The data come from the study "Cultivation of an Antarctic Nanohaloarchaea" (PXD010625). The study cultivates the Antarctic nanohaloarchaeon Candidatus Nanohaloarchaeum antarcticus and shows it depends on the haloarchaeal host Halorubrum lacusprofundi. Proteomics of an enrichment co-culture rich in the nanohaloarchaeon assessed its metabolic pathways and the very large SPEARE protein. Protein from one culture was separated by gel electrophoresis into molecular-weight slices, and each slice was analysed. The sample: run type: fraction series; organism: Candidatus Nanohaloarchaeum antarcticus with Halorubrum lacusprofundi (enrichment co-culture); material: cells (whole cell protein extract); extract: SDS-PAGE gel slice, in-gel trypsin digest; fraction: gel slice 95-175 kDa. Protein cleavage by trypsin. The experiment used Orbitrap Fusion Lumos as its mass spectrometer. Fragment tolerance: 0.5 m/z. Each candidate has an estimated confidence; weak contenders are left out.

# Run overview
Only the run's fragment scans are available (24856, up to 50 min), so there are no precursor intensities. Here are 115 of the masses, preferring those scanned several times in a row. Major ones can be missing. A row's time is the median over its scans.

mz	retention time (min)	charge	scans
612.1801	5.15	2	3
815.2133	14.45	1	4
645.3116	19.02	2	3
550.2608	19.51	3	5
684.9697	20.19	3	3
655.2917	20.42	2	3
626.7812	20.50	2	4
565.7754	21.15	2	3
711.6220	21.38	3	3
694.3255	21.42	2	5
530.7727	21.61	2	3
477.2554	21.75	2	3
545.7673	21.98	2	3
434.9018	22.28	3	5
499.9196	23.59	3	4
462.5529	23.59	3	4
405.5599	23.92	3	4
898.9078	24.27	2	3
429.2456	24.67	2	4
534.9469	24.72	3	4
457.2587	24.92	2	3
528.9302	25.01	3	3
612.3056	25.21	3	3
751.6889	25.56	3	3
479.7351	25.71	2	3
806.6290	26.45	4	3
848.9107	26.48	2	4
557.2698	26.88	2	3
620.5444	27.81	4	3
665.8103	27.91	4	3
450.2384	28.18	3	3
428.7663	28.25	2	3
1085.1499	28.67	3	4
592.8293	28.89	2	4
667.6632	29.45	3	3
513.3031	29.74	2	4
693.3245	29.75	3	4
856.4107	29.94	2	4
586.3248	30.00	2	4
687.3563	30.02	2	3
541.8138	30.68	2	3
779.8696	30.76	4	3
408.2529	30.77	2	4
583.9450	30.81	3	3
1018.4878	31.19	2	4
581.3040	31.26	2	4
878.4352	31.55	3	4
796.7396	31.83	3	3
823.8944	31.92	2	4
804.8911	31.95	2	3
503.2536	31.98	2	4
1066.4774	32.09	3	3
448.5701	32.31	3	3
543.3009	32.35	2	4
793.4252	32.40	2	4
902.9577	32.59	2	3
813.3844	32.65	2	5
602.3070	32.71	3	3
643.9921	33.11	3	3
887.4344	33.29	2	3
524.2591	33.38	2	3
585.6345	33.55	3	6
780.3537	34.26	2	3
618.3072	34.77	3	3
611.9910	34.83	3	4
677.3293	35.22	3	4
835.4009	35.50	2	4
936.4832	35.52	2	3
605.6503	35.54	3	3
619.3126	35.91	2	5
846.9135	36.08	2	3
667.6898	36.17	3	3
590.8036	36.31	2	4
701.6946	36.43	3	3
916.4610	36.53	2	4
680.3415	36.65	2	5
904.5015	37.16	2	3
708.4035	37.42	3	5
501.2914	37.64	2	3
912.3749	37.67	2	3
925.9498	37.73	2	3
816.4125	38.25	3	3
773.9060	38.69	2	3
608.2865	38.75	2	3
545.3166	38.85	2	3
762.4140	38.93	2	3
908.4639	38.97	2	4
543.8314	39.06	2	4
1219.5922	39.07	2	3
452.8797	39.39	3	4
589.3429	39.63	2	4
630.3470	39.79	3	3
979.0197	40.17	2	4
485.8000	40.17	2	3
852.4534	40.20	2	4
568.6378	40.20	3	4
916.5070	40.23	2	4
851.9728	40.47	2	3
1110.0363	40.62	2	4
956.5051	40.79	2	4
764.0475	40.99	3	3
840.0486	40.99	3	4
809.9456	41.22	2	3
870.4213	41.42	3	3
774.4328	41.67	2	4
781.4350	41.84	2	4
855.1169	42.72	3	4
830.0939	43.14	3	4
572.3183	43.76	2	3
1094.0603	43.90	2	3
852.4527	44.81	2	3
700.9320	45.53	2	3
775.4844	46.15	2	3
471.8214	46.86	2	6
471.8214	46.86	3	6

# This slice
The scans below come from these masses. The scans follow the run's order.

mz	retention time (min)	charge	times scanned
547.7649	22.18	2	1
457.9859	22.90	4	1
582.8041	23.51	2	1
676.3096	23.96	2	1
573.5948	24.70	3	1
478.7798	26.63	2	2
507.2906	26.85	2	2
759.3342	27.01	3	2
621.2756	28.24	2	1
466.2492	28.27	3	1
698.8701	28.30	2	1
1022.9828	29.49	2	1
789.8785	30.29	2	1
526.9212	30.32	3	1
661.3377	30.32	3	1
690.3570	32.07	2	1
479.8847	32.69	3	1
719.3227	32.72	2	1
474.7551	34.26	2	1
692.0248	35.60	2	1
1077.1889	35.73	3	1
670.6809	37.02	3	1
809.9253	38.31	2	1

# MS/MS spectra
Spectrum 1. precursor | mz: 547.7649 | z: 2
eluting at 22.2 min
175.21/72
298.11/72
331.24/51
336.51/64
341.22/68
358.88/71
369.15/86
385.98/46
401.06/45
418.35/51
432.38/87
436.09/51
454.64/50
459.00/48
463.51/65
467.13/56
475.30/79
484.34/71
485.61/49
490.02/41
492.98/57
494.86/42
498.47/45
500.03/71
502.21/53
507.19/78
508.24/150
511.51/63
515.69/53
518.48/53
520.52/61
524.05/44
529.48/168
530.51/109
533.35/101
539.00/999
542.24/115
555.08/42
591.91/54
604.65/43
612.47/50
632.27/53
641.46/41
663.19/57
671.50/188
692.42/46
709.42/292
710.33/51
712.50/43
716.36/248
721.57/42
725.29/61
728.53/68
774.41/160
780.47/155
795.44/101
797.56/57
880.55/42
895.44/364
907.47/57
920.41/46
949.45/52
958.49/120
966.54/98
Fragment matches:
  539.00 precursor-H2O^2
  895.44 y(8)
  709.42 y(6)
  780.47 y(7)
  966.54 y(9)
  432.38 y(4)
  369.15 b(4)-NH3
  175.21 y(1)
  298.11 b(3)-NH3
  949.45 y(9)-NH3
  331.24 y(3)
  710.33 y(6) isotope
  692.42 y(6)-NH3
  920.41 b(9)
Proposed peptide: QADAYNTGVR
Probability correct: 99%

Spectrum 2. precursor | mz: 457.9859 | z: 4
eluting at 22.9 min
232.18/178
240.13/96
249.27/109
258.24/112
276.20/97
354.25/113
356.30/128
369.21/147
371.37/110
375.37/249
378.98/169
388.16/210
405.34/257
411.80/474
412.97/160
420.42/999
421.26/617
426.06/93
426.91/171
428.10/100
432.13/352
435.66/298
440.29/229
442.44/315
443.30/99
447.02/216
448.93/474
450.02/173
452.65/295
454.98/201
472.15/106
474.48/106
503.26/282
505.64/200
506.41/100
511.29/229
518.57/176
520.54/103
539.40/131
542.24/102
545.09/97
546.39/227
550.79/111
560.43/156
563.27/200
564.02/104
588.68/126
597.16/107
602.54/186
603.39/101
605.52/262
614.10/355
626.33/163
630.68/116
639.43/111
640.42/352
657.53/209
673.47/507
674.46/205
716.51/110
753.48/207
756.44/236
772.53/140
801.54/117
Fragment matches:
  673.47 y(7)
  614.10 y(12)^2 or b(11)^2
  432.13 y(4)
  503.26 y(5)
  375.37 y(3)
  388.16 b(3)
  657.53 y(13)^2
  674.46 y(7) isotope
  563.27 y(11)^2
  772.53 y(8)
  276.20 y(2)
Proposed peptide: KC[Carbamidomethyl]VQSTDTHVAVAGVEK
Probability correct: 99%

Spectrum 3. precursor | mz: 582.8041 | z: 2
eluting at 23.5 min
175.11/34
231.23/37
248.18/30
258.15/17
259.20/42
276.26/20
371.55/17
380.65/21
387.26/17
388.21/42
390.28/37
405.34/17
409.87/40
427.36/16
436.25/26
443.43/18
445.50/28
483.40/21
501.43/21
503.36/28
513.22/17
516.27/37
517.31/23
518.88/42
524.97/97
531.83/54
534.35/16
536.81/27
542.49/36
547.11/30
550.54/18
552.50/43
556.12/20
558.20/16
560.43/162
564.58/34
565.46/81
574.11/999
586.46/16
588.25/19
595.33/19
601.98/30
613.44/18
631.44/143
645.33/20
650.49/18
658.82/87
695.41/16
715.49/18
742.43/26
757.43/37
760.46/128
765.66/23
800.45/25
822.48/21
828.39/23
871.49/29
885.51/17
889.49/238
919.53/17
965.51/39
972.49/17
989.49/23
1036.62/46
Fragment matches:
  574.11 precursor-H2O^2
  889.49 y(8)
  560.43 y(5)
  631.44 y(6)
  760.46 y(7)
  1036.62 y(9)
  518.88 y(9)^2
  259.20 b(2)-NH3
  388.21 b(3)-NH3
  390.28 y(3)
  516.27 b(4)-H2O
  757.43 b(7)-H2O
  175.11 y(1)
  248.18 a(2)
  871.49 y(8)-H2O
  503.36 y(4)
  742.43 y(7)-H2O
  645.33 b(6)-NH3
Proposed peptide: QFEEAGLSKR
Probability correct: 99%

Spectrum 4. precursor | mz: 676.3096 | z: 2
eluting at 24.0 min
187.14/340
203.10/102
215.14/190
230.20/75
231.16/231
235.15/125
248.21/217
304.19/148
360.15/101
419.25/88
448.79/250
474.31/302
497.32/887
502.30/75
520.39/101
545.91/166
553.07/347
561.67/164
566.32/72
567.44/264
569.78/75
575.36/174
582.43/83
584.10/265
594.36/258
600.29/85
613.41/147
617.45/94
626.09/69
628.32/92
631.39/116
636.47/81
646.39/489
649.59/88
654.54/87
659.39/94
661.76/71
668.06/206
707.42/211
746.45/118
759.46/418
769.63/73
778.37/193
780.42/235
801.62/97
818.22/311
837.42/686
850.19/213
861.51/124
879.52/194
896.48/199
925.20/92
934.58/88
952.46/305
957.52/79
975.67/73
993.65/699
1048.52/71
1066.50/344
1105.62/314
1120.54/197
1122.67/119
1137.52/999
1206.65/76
Fragment matches:
  1137.52 y(10)
  497.32 b(5)-H2O
  837.42 y(7)
  1066.50 y(9)
  187.14 a(2)
  952.46 y(8)
  780.42 y(6)
  1120.54 y(10)-NH3
  215.14 b(2)
  304.19 y(2)
  419.25 y(3)
  582.43 y(4)
  626.09 y(11)^2
Proposed peptide: TIANDGPTYDER
Probability correct: 99%

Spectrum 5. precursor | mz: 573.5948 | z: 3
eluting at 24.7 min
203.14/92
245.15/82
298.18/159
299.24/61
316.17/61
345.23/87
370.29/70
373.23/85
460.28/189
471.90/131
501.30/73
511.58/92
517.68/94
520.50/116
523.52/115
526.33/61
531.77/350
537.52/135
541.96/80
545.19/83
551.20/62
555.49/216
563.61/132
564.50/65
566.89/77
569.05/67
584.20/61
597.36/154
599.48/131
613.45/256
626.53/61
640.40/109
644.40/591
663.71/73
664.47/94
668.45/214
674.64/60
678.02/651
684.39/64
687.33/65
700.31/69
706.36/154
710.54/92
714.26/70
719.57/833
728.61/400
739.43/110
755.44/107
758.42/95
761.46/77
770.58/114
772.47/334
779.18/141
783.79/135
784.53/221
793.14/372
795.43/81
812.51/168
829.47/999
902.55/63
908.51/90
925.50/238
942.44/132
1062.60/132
Fragment matches:
  719.57 b(13)-H2O^2
  678.02 b(12)^2
  728.61 b(13)^2
  793.14 b(14)^2
  531.77 b(10)^2
  613.45 b(11)^2
  925.50 b(9)
  668.45 b(6)
  597.36 b(5)
  1062.60 b(10)
  739.43 b(7)
  640.40 a(6)
  908.51 b(9)-NH3
  245.15 y(2)-H2O
  370.29 b(7)^2
Proposed peptide: TRLPEAAGEHYETED as its M+1 isotope
Probability correct: 99%

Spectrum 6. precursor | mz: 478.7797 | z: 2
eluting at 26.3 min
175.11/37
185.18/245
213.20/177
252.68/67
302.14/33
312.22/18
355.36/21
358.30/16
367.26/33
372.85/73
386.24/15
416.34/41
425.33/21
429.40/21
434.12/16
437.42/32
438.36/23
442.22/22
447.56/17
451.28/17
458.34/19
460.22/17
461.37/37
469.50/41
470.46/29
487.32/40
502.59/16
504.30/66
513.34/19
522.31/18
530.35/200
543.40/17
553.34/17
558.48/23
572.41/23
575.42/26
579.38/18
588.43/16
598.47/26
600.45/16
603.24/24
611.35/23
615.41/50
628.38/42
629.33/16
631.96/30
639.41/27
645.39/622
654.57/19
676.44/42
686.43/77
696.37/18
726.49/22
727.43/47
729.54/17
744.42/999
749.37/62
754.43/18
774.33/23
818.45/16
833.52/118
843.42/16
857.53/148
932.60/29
Fragment matches:
  744.42 y(6)
  645.39 y(5)
  185.18 a(2)
  530.35 y(4)
  213.20 b(2)
  857.53 y(7)
  372.85 y(6)^2
  727.43 y(6)-NH3
  628.38 y(5)-NH3
  416.34 y(3)
  175.11 y(1)
  726.49 y(6)-H2O
  429.40 y(7)^2
  629.33 y(5)-NH3 isotope
Proposed peptide: VLVDNLQR
Probability correct: 99%

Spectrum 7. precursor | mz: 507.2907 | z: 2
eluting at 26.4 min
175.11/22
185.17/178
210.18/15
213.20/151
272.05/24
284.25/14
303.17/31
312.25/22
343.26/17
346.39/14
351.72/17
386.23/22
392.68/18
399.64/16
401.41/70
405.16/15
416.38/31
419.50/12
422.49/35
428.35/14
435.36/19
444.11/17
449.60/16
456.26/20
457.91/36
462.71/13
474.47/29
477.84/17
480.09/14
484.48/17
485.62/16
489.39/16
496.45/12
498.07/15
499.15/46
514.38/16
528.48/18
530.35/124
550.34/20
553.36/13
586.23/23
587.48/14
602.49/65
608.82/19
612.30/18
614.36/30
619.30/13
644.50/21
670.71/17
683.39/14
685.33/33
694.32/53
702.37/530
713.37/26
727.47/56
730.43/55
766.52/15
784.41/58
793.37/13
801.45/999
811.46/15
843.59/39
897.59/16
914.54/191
Relative to scan 6, the neutral mass is about 57.02 Da heavier. Shared peaks include scan 6's b(2), y(1), y(3) and y(4). Moved by the same mass, divided by the ion's charge: scan 6's y(5) to 702.37, y(6) to 801.45, y(6)^2 to 401.41, y(7) to 914.54, y(7)^2 to 457.91.
Fragment matches:
  801.45 y(6)
  702.37 y(5)
  914.54 y(7)
  185.17 a(2)
  213.20 b(2)
  530.35 y(4)
  401.41 y(6)^2
  784.41 y(6)-NH3
  694.32 b(6)-NH3
  457.91 y(7)^2
  685.33 y(5)-NH3
  303.17 y(2)
  416.38 y(3)
  175.11 y(1)
  312.25 b(3)
Proposed peptide: VLVD[Carbamidomethyl]NLQR
Probability correct: 90%

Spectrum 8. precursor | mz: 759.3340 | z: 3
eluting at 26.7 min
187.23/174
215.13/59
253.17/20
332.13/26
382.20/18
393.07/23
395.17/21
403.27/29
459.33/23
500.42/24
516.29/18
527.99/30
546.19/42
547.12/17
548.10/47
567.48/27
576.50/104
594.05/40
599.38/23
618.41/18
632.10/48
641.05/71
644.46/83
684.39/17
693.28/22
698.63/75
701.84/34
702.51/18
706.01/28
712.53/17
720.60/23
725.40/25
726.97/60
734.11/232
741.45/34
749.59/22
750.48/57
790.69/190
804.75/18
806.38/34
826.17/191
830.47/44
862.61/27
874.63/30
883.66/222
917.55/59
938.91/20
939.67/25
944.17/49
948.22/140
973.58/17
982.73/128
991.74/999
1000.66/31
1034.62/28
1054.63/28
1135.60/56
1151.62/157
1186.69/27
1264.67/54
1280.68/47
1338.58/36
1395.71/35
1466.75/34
Fragment matches: no assignments
Proposed peptide: unassigned

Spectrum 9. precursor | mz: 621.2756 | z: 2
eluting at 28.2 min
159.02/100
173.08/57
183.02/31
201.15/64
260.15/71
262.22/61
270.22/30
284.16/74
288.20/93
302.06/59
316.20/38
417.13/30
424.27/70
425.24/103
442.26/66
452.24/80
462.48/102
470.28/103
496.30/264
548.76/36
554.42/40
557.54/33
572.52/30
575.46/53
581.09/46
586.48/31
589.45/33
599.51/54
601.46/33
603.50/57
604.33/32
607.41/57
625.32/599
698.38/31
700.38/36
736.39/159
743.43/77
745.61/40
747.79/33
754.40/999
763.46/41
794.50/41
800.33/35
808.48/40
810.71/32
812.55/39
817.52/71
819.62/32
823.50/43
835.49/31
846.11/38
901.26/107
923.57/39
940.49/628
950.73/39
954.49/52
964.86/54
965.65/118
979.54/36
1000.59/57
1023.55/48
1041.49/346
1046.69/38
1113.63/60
Fragment matches:
  754.40 y(6)
  940.49 y(7)
  625.32 y(5)
  1041.49 y(8)
  496.30 y(4)
  736.39 y(6)-H2O
  425.24 y(3)
  470.28 b(4)-H2O
  159.02 immonium W
  284.16 b(3)-H2O
  817.52 b(7)
  201.15 b(2)
  262.22 y(2)
  607.41 y(5)-H2O
  173.08 a(2)
  1023.55 y(8)-H2O
Proposed peptide: EATWEEAYSR
Probability correct: 99%

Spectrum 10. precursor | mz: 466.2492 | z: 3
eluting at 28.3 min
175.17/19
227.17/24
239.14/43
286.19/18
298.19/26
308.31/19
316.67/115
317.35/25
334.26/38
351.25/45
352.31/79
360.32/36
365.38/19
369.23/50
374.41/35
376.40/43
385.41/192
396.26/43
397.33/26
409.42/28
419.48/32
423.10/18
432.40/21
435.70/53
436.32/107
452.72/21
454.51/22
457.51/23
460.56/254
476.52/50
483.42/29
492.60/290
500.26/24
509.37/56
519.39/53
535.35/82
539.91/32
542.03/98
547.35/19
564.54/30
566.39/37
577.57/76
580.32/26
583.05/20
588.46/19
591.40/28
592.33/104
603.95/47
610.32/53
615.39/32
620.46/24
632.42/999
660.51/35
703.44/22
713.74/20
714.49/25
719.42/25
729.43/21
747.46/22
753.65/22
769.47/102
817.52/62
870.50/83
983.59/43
Fragment matches:
  632.42 y(5)
  492.60 y(8)^2
  460.56 precursor-H2O^3
  385.41 y(6)^2
  316.67 y(5)^2
  436.32 y(3)
  769.47 y(6)
  542.03 y(9)^2
  870.50 y(7)
  535.35 y(4)
  577.57 y(10)^2
  610.32 b(6)-H2O
  983.59 y(8)
  396.26 b(4)-H2O
  615.39 y(5)-NH3
  298.19 b(3)-NH3
  747.46 b(7)-H2O
  175.17 y(1)
Proposed peptide: QDAVLTHPVFNR
Probability correct: 99%

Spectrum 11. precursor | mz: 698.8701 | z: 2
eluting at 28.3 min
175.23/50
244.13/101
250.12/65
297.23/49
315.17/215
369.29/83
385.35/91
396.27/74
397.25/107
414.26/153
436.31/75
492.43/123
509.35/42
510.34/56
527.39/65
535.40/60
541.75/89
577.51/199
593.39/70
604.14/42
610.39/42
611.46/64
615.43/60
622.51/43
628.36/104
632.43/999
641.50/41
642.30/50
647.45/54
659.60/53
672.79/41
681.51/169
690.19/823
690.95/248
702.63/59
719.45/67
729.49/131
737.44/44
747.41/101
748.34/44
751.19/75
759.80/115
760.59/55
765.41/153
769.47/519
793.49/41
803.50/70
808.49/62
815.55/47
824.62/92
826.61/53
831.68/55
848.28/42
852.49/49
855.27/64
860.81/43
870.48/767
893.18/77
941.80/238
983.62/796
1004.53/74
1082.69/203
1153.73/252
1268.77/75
Same neutral mass as scan 10, at another charge and at about the same time. Recurring here: scan 10's y(5), y(6), y(6)^2, y(7), y(8), y(8)^2, y(9)^2 and y(10)^2.
Fragment matches:
  632.43 y(5)
  690.19 precursor-H2O^2
  983.62 y(8)
  870.48 y(7)
  769.47 y(6)
  1153.73 y(10)
  315.17 b(3)
  1082.69 y(9)
  577.51 y(10)^2
  414.26 b(4)
  765.41 b(7)
  492.43 y(8)^2
  397.25 b(4)-NH3
  628.36 b(6)
  747.41 b(7)-H2O
  244.13 b(2)
  385.35 y(6)^2
  541.75 y(9)^2
  436.31 y(3)
  1268.77 y(11)
  396.27 b(4)-H2O
  527.39 b(5)
  611.46 b(6)-NH3
  615.43 y(5)-NH3
  535.40 y(4)
  510.34 b(5)-NH3
  175.23 y(1)
  297.23 b(3)-H2O
  852.49 y(7)-H2O
  737.44 a(7)
  610.39 b(6)-H2O
  509.35 b(5)-H2O
Proposed peptide: QDAVLTHPVFNR
Probability correct: 99%

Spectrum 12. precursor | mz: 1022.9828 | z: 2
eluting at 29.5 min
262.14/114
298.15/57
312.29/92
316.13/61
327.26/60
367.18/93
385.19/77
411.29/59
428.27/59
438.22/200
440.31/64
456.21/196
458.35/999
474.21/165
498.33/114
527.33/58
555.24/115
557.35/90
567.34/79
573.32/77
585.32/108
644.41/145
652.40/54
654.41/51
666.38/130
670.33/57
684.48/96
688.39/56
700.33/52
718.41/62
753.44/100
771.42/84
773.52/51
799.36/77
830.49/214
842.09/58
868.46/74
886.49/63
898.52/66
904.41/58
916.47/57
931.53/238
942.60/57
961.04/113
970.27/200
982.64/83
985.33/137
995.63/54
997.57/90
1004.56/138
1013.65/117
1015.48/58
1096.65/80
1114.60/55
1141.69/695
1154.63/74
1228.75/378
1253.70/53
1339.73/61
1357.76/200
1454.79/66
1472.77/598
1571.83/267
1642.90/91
Fragment matches:
  458.35 y(4)
  1141.69 y(11)
  1472.77 y(14)
  1228.75 y(12)
  1571.83 y(15)
  931.53 y(9)
  830.49 y(8)
  1357.76 y(13)
  456.21 b(5)-H2O
  474.21 b(5)
  644.41 y(6)
  555.24 b(6)-H2O
  262.14 y(2)
  1642.90 y(16)
  557.35 y(5)
  1096.65 b(11)-H2O
  799.36 b(8)-H2O
  573.32 b(6)
  385.19 b(4)-H2O
  1454.79 y(14)-H2O
  440.31 y(4)-H2O
  886.49 b(9)-H2O
  316.13 b(3)
  1339.73 y(13)-H2O
  904.41 b(9)
  670.33 b(7)-H2O
  298.15 b(3)-H2O
  688.39 b(7)
  1114.60 b(11)
  773.52 y(7)
Proposed peptide: EGESAVDESPITGESVPVDK
Probability correct: 99%

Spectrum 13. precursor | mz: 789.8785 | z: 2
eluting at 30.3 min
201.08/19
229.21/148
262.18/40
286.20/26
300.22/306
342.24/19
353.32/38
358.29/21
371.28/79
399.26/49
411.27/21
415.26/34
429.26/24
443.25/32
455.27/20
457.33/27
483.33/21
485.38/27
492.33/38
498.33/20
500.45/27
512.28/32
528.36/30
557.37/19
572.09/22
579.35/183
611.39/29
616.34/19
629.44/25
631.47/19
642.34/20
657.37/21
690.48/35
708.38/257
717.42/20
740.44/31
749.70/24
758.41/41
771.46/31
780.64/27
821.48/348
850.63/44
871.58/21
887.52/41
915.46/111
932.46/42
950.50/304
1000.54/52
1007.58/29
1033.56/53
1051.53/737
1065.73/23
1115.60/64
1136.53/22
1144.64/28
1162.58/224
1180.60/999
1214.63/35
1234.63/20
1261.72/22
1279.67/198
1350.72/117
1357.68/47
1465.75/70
Fragment matches:
  1180.60 y(10)
  1051.53 y(9)
  821.48 y(7)
  300.22 b(3)
  950.50 y(8)
  708.38 y(6)
  1162.58 y(10)-H2O
  1279.67 y(11)
  579.35 y(5)
  229.21 b(2)
  1350.72 y(12)
  371.28 a(4)
  1465.75 y(13)
  1033.56 y(9)-H2O
  1000.54 b(9)
  399.26 b(4)
  932.46 y(8)-H2O
  758.41 b(7)
  262.18 y(2)
  492.33 y(4)
  740.44 b(7)-H2O
  528.36 b(5)
  611.39 b(6)-H2O
  500.45 a(5)
  629.44 b(6)
  1261.72 y(11)-H2O
  871.58 b(8)
  411.27 y(7)^2
Proposed peptide: LDAVETEIESTESR
Probability correct: 99%

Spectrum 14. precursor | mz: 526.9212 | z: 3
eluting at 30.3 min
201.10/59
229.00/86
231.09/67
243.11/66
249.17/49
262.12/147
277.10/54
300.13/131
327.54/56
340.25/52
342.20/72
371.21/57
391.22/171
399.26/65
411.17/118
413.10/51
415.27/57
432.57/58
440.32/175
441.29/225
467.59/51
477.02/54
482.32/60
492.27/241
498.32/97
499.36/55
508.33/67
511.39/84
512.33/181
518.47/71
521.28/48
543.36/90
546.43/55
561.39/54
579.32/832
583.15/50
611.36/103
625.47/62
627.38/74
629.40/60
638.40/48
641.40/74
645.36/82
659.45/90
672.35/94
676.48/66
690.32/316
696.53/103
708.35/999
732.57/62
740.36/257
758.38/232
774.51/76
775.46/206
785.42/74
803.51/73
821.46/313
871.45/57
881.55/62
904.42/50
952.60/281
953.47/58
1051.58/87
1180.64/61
Same neutral mass as scan 13, at another charge and at about the same time. The peaks in common include that scan's y(2), y(4), y(5), y(6), y(7), y(7)^2, y(9) and y(10).
Fragment matches:
  708.35 y(6)
  579.32 y(5)
  690.32 y(6)-H2O
  821.46 y(7)
  740.36 b(7)-H2O
  492.27 y(4)
  758.38 b(7)
  391.22 y(3)
  262.12 y(2)
  300.13 b(3)
  411.17 y(7)^2
  611.36 b(6)-H2O
  659.45 b(12)^2
  1051.58 y(9)
  229.00 b(2)
  399.26 b(4)
  1180.64 y(10)
  629.40 b(6)
  201.10 a(2)
  871.45 b(8)
Proposed peptide: LDAVETEIESTESR
Probability correct: 99%

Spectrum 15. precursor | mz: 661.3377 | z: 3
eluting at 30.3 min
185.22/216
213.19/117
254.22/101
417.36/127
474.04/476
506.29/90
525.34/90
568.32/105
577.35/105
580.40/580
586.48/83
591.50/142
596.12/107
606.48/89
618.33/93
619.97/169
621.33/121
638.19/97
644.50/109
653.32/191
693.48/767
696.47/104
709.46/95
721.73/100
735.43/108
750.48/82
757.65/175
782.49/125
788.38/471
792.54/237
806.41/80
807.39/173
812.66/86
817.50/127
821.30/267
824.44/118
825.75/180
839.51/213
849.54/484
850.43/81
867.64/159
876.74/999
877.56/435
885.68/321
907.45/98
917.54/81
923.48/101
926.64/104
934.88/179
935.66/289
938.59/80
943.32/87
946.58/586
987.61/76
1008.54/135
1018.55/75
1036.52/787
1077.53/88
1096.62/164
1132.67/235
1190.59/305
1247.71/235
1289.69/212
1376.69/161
Fragment matches:
  1036.52 b(10)
  693.48 y(5)
  946.58 y(8)
  580.40 y(4)
  849.54 y(7)
  474.04 y(8)^2
  885.68 y(16)^2
  1190.59 b(12)
  821.30 y(15)^2
  792.54 y(6)
  1132.67 y(10)
  185.22 a(2)
  1289.69 b(13)
  417.36 y(3)
  213.19 b(2)
  596.12 b(12)^2
  907.45 b(9)
  1018.55 b(10)-H2O
Proposed peptide: IVEGAHENGEPGVIYLER
Probability correct: 99%

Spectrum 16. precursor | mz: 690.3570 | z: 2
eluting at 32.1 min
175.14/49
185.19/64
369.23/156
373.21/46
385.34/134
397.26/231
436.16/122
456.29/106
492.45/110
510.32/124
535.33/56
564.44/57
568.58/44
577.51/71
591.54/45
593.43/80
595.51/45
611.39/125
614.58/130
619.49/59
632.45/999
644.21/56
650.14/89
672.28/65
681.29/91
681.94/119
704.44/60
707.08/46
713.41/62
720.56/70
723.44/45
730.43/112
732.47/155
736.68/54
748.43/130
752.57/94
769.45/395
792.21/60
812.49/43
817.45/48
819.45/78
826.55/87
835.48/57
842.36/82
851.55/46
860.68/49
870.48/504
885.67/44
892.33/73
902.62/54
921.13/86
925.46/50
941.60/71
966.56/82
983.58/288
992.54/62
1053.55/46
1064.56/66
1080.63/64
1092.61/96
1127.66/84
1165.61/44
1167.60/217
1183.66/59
Against scan 11, this peptide measures about 17.03 Da lighter. The peaks in common include scan 11's y(1), y(4), y(5), y(6), y(6)^2, y(7), y(8) and y(10)^2. Shifted by that mass: that scan's b(4) to 397.26, b(5) to 510.32, b(6) to 611.39, b(7) to 748.43.
Fragment matches:
  632.45 y(5)
  870.48 y(7)
  769.45 y(6)
  983.58 y(8)
  397.26 b(4)
  369.23 a(4)
  385.34 y(6)^2
  748.43 b(7)
  611.39 b(6)
  510.32 b(5)
  436.16 y(3) or y(7)^2
  730.43 b(7)-H2O
  492.45 y(8)^2 or b(5)-H2O
  681.29 precursor-H2O^2
  966.56 y(8)-NH3
  593.43 b(6)-H2O
  577.51 y(10)^2
  1064.56 y(9)-H2O
  535.33 y(4)
  175.14 y(1)
  817.45 a(8)
Proposed peptide: [Gln->pyro-Glu]-QDAVLTHPVFNR
Probability correct: 99%

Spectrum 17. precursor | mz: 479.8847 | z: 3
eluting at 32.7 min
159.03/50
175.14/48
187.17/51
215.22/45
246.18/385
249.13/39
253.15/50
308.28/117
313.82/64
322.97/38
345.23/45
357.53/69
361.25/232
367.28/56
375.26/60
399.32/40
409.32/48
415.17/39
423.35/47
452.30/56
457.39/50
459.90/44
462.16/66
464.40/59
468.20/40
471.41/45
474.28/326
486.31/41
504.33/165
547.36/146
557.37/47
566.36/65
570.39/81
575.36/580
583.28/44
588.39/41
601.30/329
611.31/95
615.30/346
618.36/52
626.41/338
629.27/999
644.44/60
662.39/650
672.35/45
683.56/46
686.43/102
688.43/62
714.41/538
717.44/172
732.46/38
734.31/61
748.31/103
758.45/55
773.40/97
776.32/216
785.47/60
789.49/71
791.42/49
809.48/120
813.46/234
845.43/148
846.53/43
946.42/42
Fragment matches:
  629.27 b(6)
  662.39 y(6)
  575.36 y(5)
  246.18 y(2)
  474.28 y(4)
  361.25 y(3)
  776.32 b(7)
  845.43 b(8)-H2O
  809.48 y(7)
  748.31 a(7)
  611.31 b(6)-H2O
  253.15 b(2)
  791.42 y(7)-H2O
  175.14 y(1)
  557.37 y(5)-H2O
  846.53 b(8)-H2O isotope
  946.42 b(9)-H2O
Proposed peptide: HDDGGFFSTLDAR
Probability correct: 99%

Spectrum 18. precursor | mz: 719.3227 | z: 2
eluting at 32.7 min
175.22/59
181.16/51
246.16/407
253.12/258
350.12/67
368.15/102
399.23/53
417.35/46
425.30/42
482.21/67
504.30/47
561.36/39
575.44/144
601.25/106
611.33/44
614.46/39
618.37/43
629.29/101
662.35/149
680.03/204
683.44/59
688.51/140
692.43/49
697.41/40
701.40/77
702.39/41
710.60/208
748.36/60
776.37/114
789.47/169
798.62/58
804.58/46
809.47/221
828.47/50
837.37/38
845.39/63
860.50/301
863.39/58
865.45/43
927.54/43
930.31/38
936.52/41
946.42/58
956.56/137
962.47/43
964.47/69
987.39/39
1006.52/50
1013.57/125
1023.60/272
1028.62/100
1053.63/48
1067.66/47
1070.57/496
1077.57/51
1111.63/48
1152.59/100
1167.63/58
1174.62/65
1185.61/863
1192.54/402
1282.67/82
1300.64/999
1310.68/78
The same neutral mass as scan 17, in a different charge state and at about the same time. Recurring here: scan 17's b(2), b(6), b(7), y(1), y(2), y(5), y(6) and y(7).
Fragment matches:
  1300.64 y(12)
  1185.61 y(11)
  1070.57 y(10)
  246.16 y(2)
  1192.54 b(11)
  253.12 b(2)
  809.47 y(7)
  710.60 precursor-H2O^2
  662.35 y(6)
  575.44 y(5)
  956.56 y(8)
  1013.57 y(9)
  776.37 b(7)
  601.25 a(6)
  368.15 b(3)
  629.29 b(6)
  1282.67 y(12)-H2O
  964.47 b(9)
  482.21 b(5)
  350.12 b(3)-H2O
  1174.62 b(11)-H2O
  845.39 b(8)-H2O
  748.36 a(7)
  175.22 y(1)
  863.39 b(8)
  946.42 b(9)-H2O
  1167.63 y(11)-H2O
  1077.57 b(10)
  1053.63 y(10)-NH3
  611.33 b(6)-H2O
  425.30 b(4)
  936.52 a(9)
Proposed peptide: HDDGGFFSTLDAR
Probability correct: 99%

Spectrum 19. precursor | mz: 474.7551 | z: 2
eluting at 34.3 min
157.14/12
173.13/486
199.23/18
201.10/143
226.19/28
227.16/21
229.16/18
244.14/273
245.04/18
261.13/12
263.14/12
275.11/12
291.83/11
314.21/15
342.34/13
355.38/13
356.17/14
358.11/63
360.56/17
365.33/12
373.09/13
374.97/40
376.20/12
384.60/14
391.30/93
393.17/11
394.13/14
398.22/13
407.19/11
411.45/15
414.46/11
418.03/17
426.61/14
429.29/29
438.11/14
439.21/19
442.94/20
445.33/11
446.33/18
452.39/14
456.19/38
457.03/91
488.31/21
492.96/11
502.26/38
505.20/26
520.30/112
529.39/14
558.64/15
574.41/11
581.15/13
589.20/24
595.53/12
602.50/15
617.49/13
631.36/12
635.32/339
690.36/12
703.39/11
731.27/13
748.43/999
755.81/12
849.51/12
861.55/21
Fragment matches:
  748.43 y(6)
  173.13 a(2)
  635.32 y(5)
  244.14 y(2)
  201.10 b(2)
  520.30 y(4)
  391.30 y(3)
  374.97 y(6)^2
  502.26 y(4)-H2O
  429.29 b(4)
  226.19 y(2)-H2O
  861.55 y(7)
Proposed peptide: SLLDEFPK
Probability correct: 99%

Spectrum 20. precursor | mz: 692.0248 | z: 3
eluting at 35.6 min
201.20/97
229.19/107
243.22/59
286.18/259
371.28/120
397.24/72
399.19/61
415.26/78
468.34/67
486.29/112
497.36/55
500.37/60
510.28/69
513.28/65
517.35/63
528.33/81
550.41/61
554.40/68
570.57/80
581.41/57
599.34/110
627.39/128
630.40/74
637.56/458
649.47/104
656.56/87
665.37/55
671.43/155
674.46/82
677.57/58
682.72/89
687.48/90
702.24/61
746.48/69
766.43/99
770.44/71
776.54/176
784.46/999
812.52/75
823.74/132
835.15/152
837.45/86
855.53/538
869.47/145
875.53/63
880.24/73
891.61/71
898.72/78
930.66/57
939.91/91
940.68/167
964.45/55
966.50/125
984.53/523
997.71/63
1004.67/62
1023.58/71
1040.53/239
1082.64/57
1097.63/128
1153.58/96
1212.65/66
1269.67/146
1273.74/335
Fragment matches:
  637.56 y(12)^2
  1273.74 y(12)
  286.18 y(3)-NH3
  776.54 y(7)
  823.74 y(15)^2
  486.29 b(5)
  229.19 b(2)
  201.20 a(2)
  880.24 y(16)^2
  468.34 b(5)-H2O
  513.28 y(5)-NH3
  875.53 y(8)
  1004.67 y(9)
  702.24 y(13)^2
Proposed peptide: LDSLGWEPGDEVFVQVKGV
Probability correct: 90%

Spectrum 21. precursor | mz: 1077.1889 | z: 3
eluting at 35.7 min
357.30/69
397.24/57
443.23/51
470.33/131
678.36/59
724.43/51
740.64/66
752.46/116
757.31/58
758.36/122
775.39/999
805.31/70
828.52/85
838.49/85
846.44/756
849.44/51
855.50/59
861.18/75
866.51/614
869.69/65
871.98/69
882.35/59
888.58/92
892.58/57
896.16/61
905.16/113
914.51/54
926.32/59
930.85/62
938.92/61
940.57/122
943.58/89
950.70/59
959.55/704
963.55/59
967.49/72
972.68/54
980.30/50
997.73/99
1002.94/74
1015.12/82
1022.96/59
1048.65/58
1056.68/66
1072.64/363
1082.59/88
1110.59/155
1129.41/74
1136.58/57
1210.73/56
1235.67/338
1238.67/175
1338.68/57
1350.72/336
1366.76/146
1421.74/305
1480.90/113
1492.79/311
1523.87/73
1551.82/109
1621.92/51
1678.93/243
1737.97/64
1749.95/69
Fragment matches:
  775.39 y(7)
  846.44 y(8)
  959.55 y(9)
  866.51 b(8)
  1072.64 y(10)
  1235.67 y(11)
  1350.72 y(12)
  1492.79 y(14)
  1421.74 y(13)
  1678.93 y(16)
  1238.67 b(11)
  1110.59 b(10)
  1366.76 b(12)
  470.33 b(4)
  940.57 b(18)^2
  758.36 y(7)-NH3
  752.46 b(7)
  1480.90 b(13)
  905.16 b(17)^2
  1551.82 b(14)
  997.73 b(19)^2
  1082.59 a(10)
  838.49 a(8)
  828.52 y(8)-H2O
  1523.87 a(14)
  1749.95 y(17)
  357.30 b(3)
  869.69 b(16)^2
  1737.97 b(16)
  896.16 b(17)-H2O^2
  963.55 b(9)
  678.36 y(6)
  757.31 y(7)-H2O
  1210.73 a(11)
  849.44 b(8)-NH3
  1621.92 y(15)
  724.43 a(7)
Proposed peptide: AERIPNANPFQQNAGEAADYLLAPSEEASR
Probability correct: 99%

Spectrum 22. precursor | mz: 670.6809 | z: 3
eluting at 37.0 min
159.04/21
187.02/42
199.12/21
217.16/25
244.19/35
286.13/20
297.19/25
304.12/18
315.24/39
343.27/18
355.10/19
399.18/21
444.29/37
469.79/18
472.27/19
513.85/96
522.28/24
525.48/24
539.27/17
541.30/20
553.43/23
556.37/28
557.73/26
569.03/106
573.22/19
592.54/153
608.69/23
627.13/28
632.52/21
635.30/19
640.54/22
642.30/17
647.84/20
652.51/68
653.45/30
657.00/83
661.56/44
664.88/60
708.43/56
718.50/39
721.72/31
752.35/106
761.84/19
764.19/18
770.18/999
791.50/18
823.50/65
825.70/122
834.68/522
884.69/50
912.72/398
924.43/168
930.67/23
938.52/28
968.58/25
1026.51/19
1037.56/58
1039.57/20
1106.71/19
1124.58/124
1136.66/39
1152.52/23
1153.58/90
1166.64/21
Fragment matches:
  770.18 y(13)^2
  834.68 y(14)^2
  912.72 y(16)^2
  924.43 b(9)
  592.54 y(10)^2
  825.70 y(14)-H2O^2
  569.03 b(6)
  513.85 y(13)^3
  657.00 y(11)^2
  664.88 precursor-H2O^3
  187.02 b(2)
  718.50 y(6)
  244.19 b(3)
  721.72 y(12)^2
  930.67 y(8)
  159.04 a(2)
  472.27 b(5)
Proposed peptide: GEGVEPEEPRPDVLAFLR
Probability correct: 98%

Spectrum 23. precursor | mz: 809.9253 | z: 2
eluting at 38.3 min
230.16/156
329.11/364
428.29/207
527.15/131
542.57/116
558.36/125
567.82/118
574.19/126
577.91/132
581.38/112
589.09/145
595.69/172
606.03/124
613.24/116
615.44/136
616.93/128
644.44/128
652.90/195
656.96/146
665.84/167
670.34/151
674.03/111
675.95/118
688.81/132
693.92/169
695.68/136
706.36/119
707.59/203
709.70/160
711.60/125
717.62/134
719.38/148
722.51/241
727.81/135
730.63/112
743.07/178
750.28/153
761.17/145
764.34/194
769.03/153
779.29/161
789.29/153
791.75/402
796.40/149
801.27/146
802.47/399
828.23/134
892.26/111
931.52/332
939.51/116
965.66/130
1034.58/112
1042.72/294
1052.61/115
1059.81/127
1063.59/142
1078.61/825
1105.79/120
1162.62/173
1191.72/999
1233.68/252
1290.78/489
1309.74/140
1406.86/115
Fragment matches:
  1191.72 y(10)
  1078.61 y(9)
  1290.78 y(11)
  802.47 y(7)
  329.11 b(3)
  931.52 y(8)
  428.29 b(4)
  230.16 b(2)
  670.34 b(6)-H2O
  801.27 precursor-H2O^2
  695.68 y(12)^2
Proposed peptide: DNVVIFEGELQSLR
Probability correct: 85%

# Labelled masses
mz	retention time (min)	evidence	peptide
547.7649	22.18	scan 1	QADAYNTGVR
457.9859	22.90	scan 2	KC[Carbamidomethyl]VQSTDTHVAVAGVEK
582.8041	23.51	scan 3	QFEEAGLSKR
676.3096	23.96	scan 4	TIANDGPTYDER
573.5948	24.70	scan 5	TRLPEAAGEHYETED as its M+1 isotope
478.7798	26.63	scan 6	VLVDNLQR
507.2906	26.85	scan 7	VLVD[Carbamidomethyl]NLQR
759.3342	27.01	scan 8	unknown
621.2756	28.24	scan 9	EATWEEAYSR
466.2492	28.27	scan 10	QDAVLTHPVFNR
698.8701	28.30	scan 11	QDAVLTHPVFNR
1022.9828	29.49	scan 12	EGESAVDESPITGESVPVDK
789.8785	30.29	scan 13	LDAVETEIESTESR
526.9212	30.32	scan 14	LDAVETEIESTESR
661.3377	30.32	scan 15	IVEGAHENGEPGVIYLER
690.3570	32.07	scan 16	[Gln->pyro-Glu]-QDAVLTHPVFNR
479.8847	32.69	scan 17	HDDGGFFSTLDAR
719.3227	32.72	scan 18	HDDGGFFSTLDAR
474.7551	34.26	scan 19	SLLDEFPK
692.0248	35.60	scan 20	LDSLGWEPGDEVFVQVKGV
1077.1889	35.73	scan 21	AERIPNANPFQQNAGEAADYLLAPSEEASR
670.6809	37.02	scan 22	GEGVEPEEPRPDVLAFLR
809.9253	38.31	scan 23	DNVVIFEGELQSLR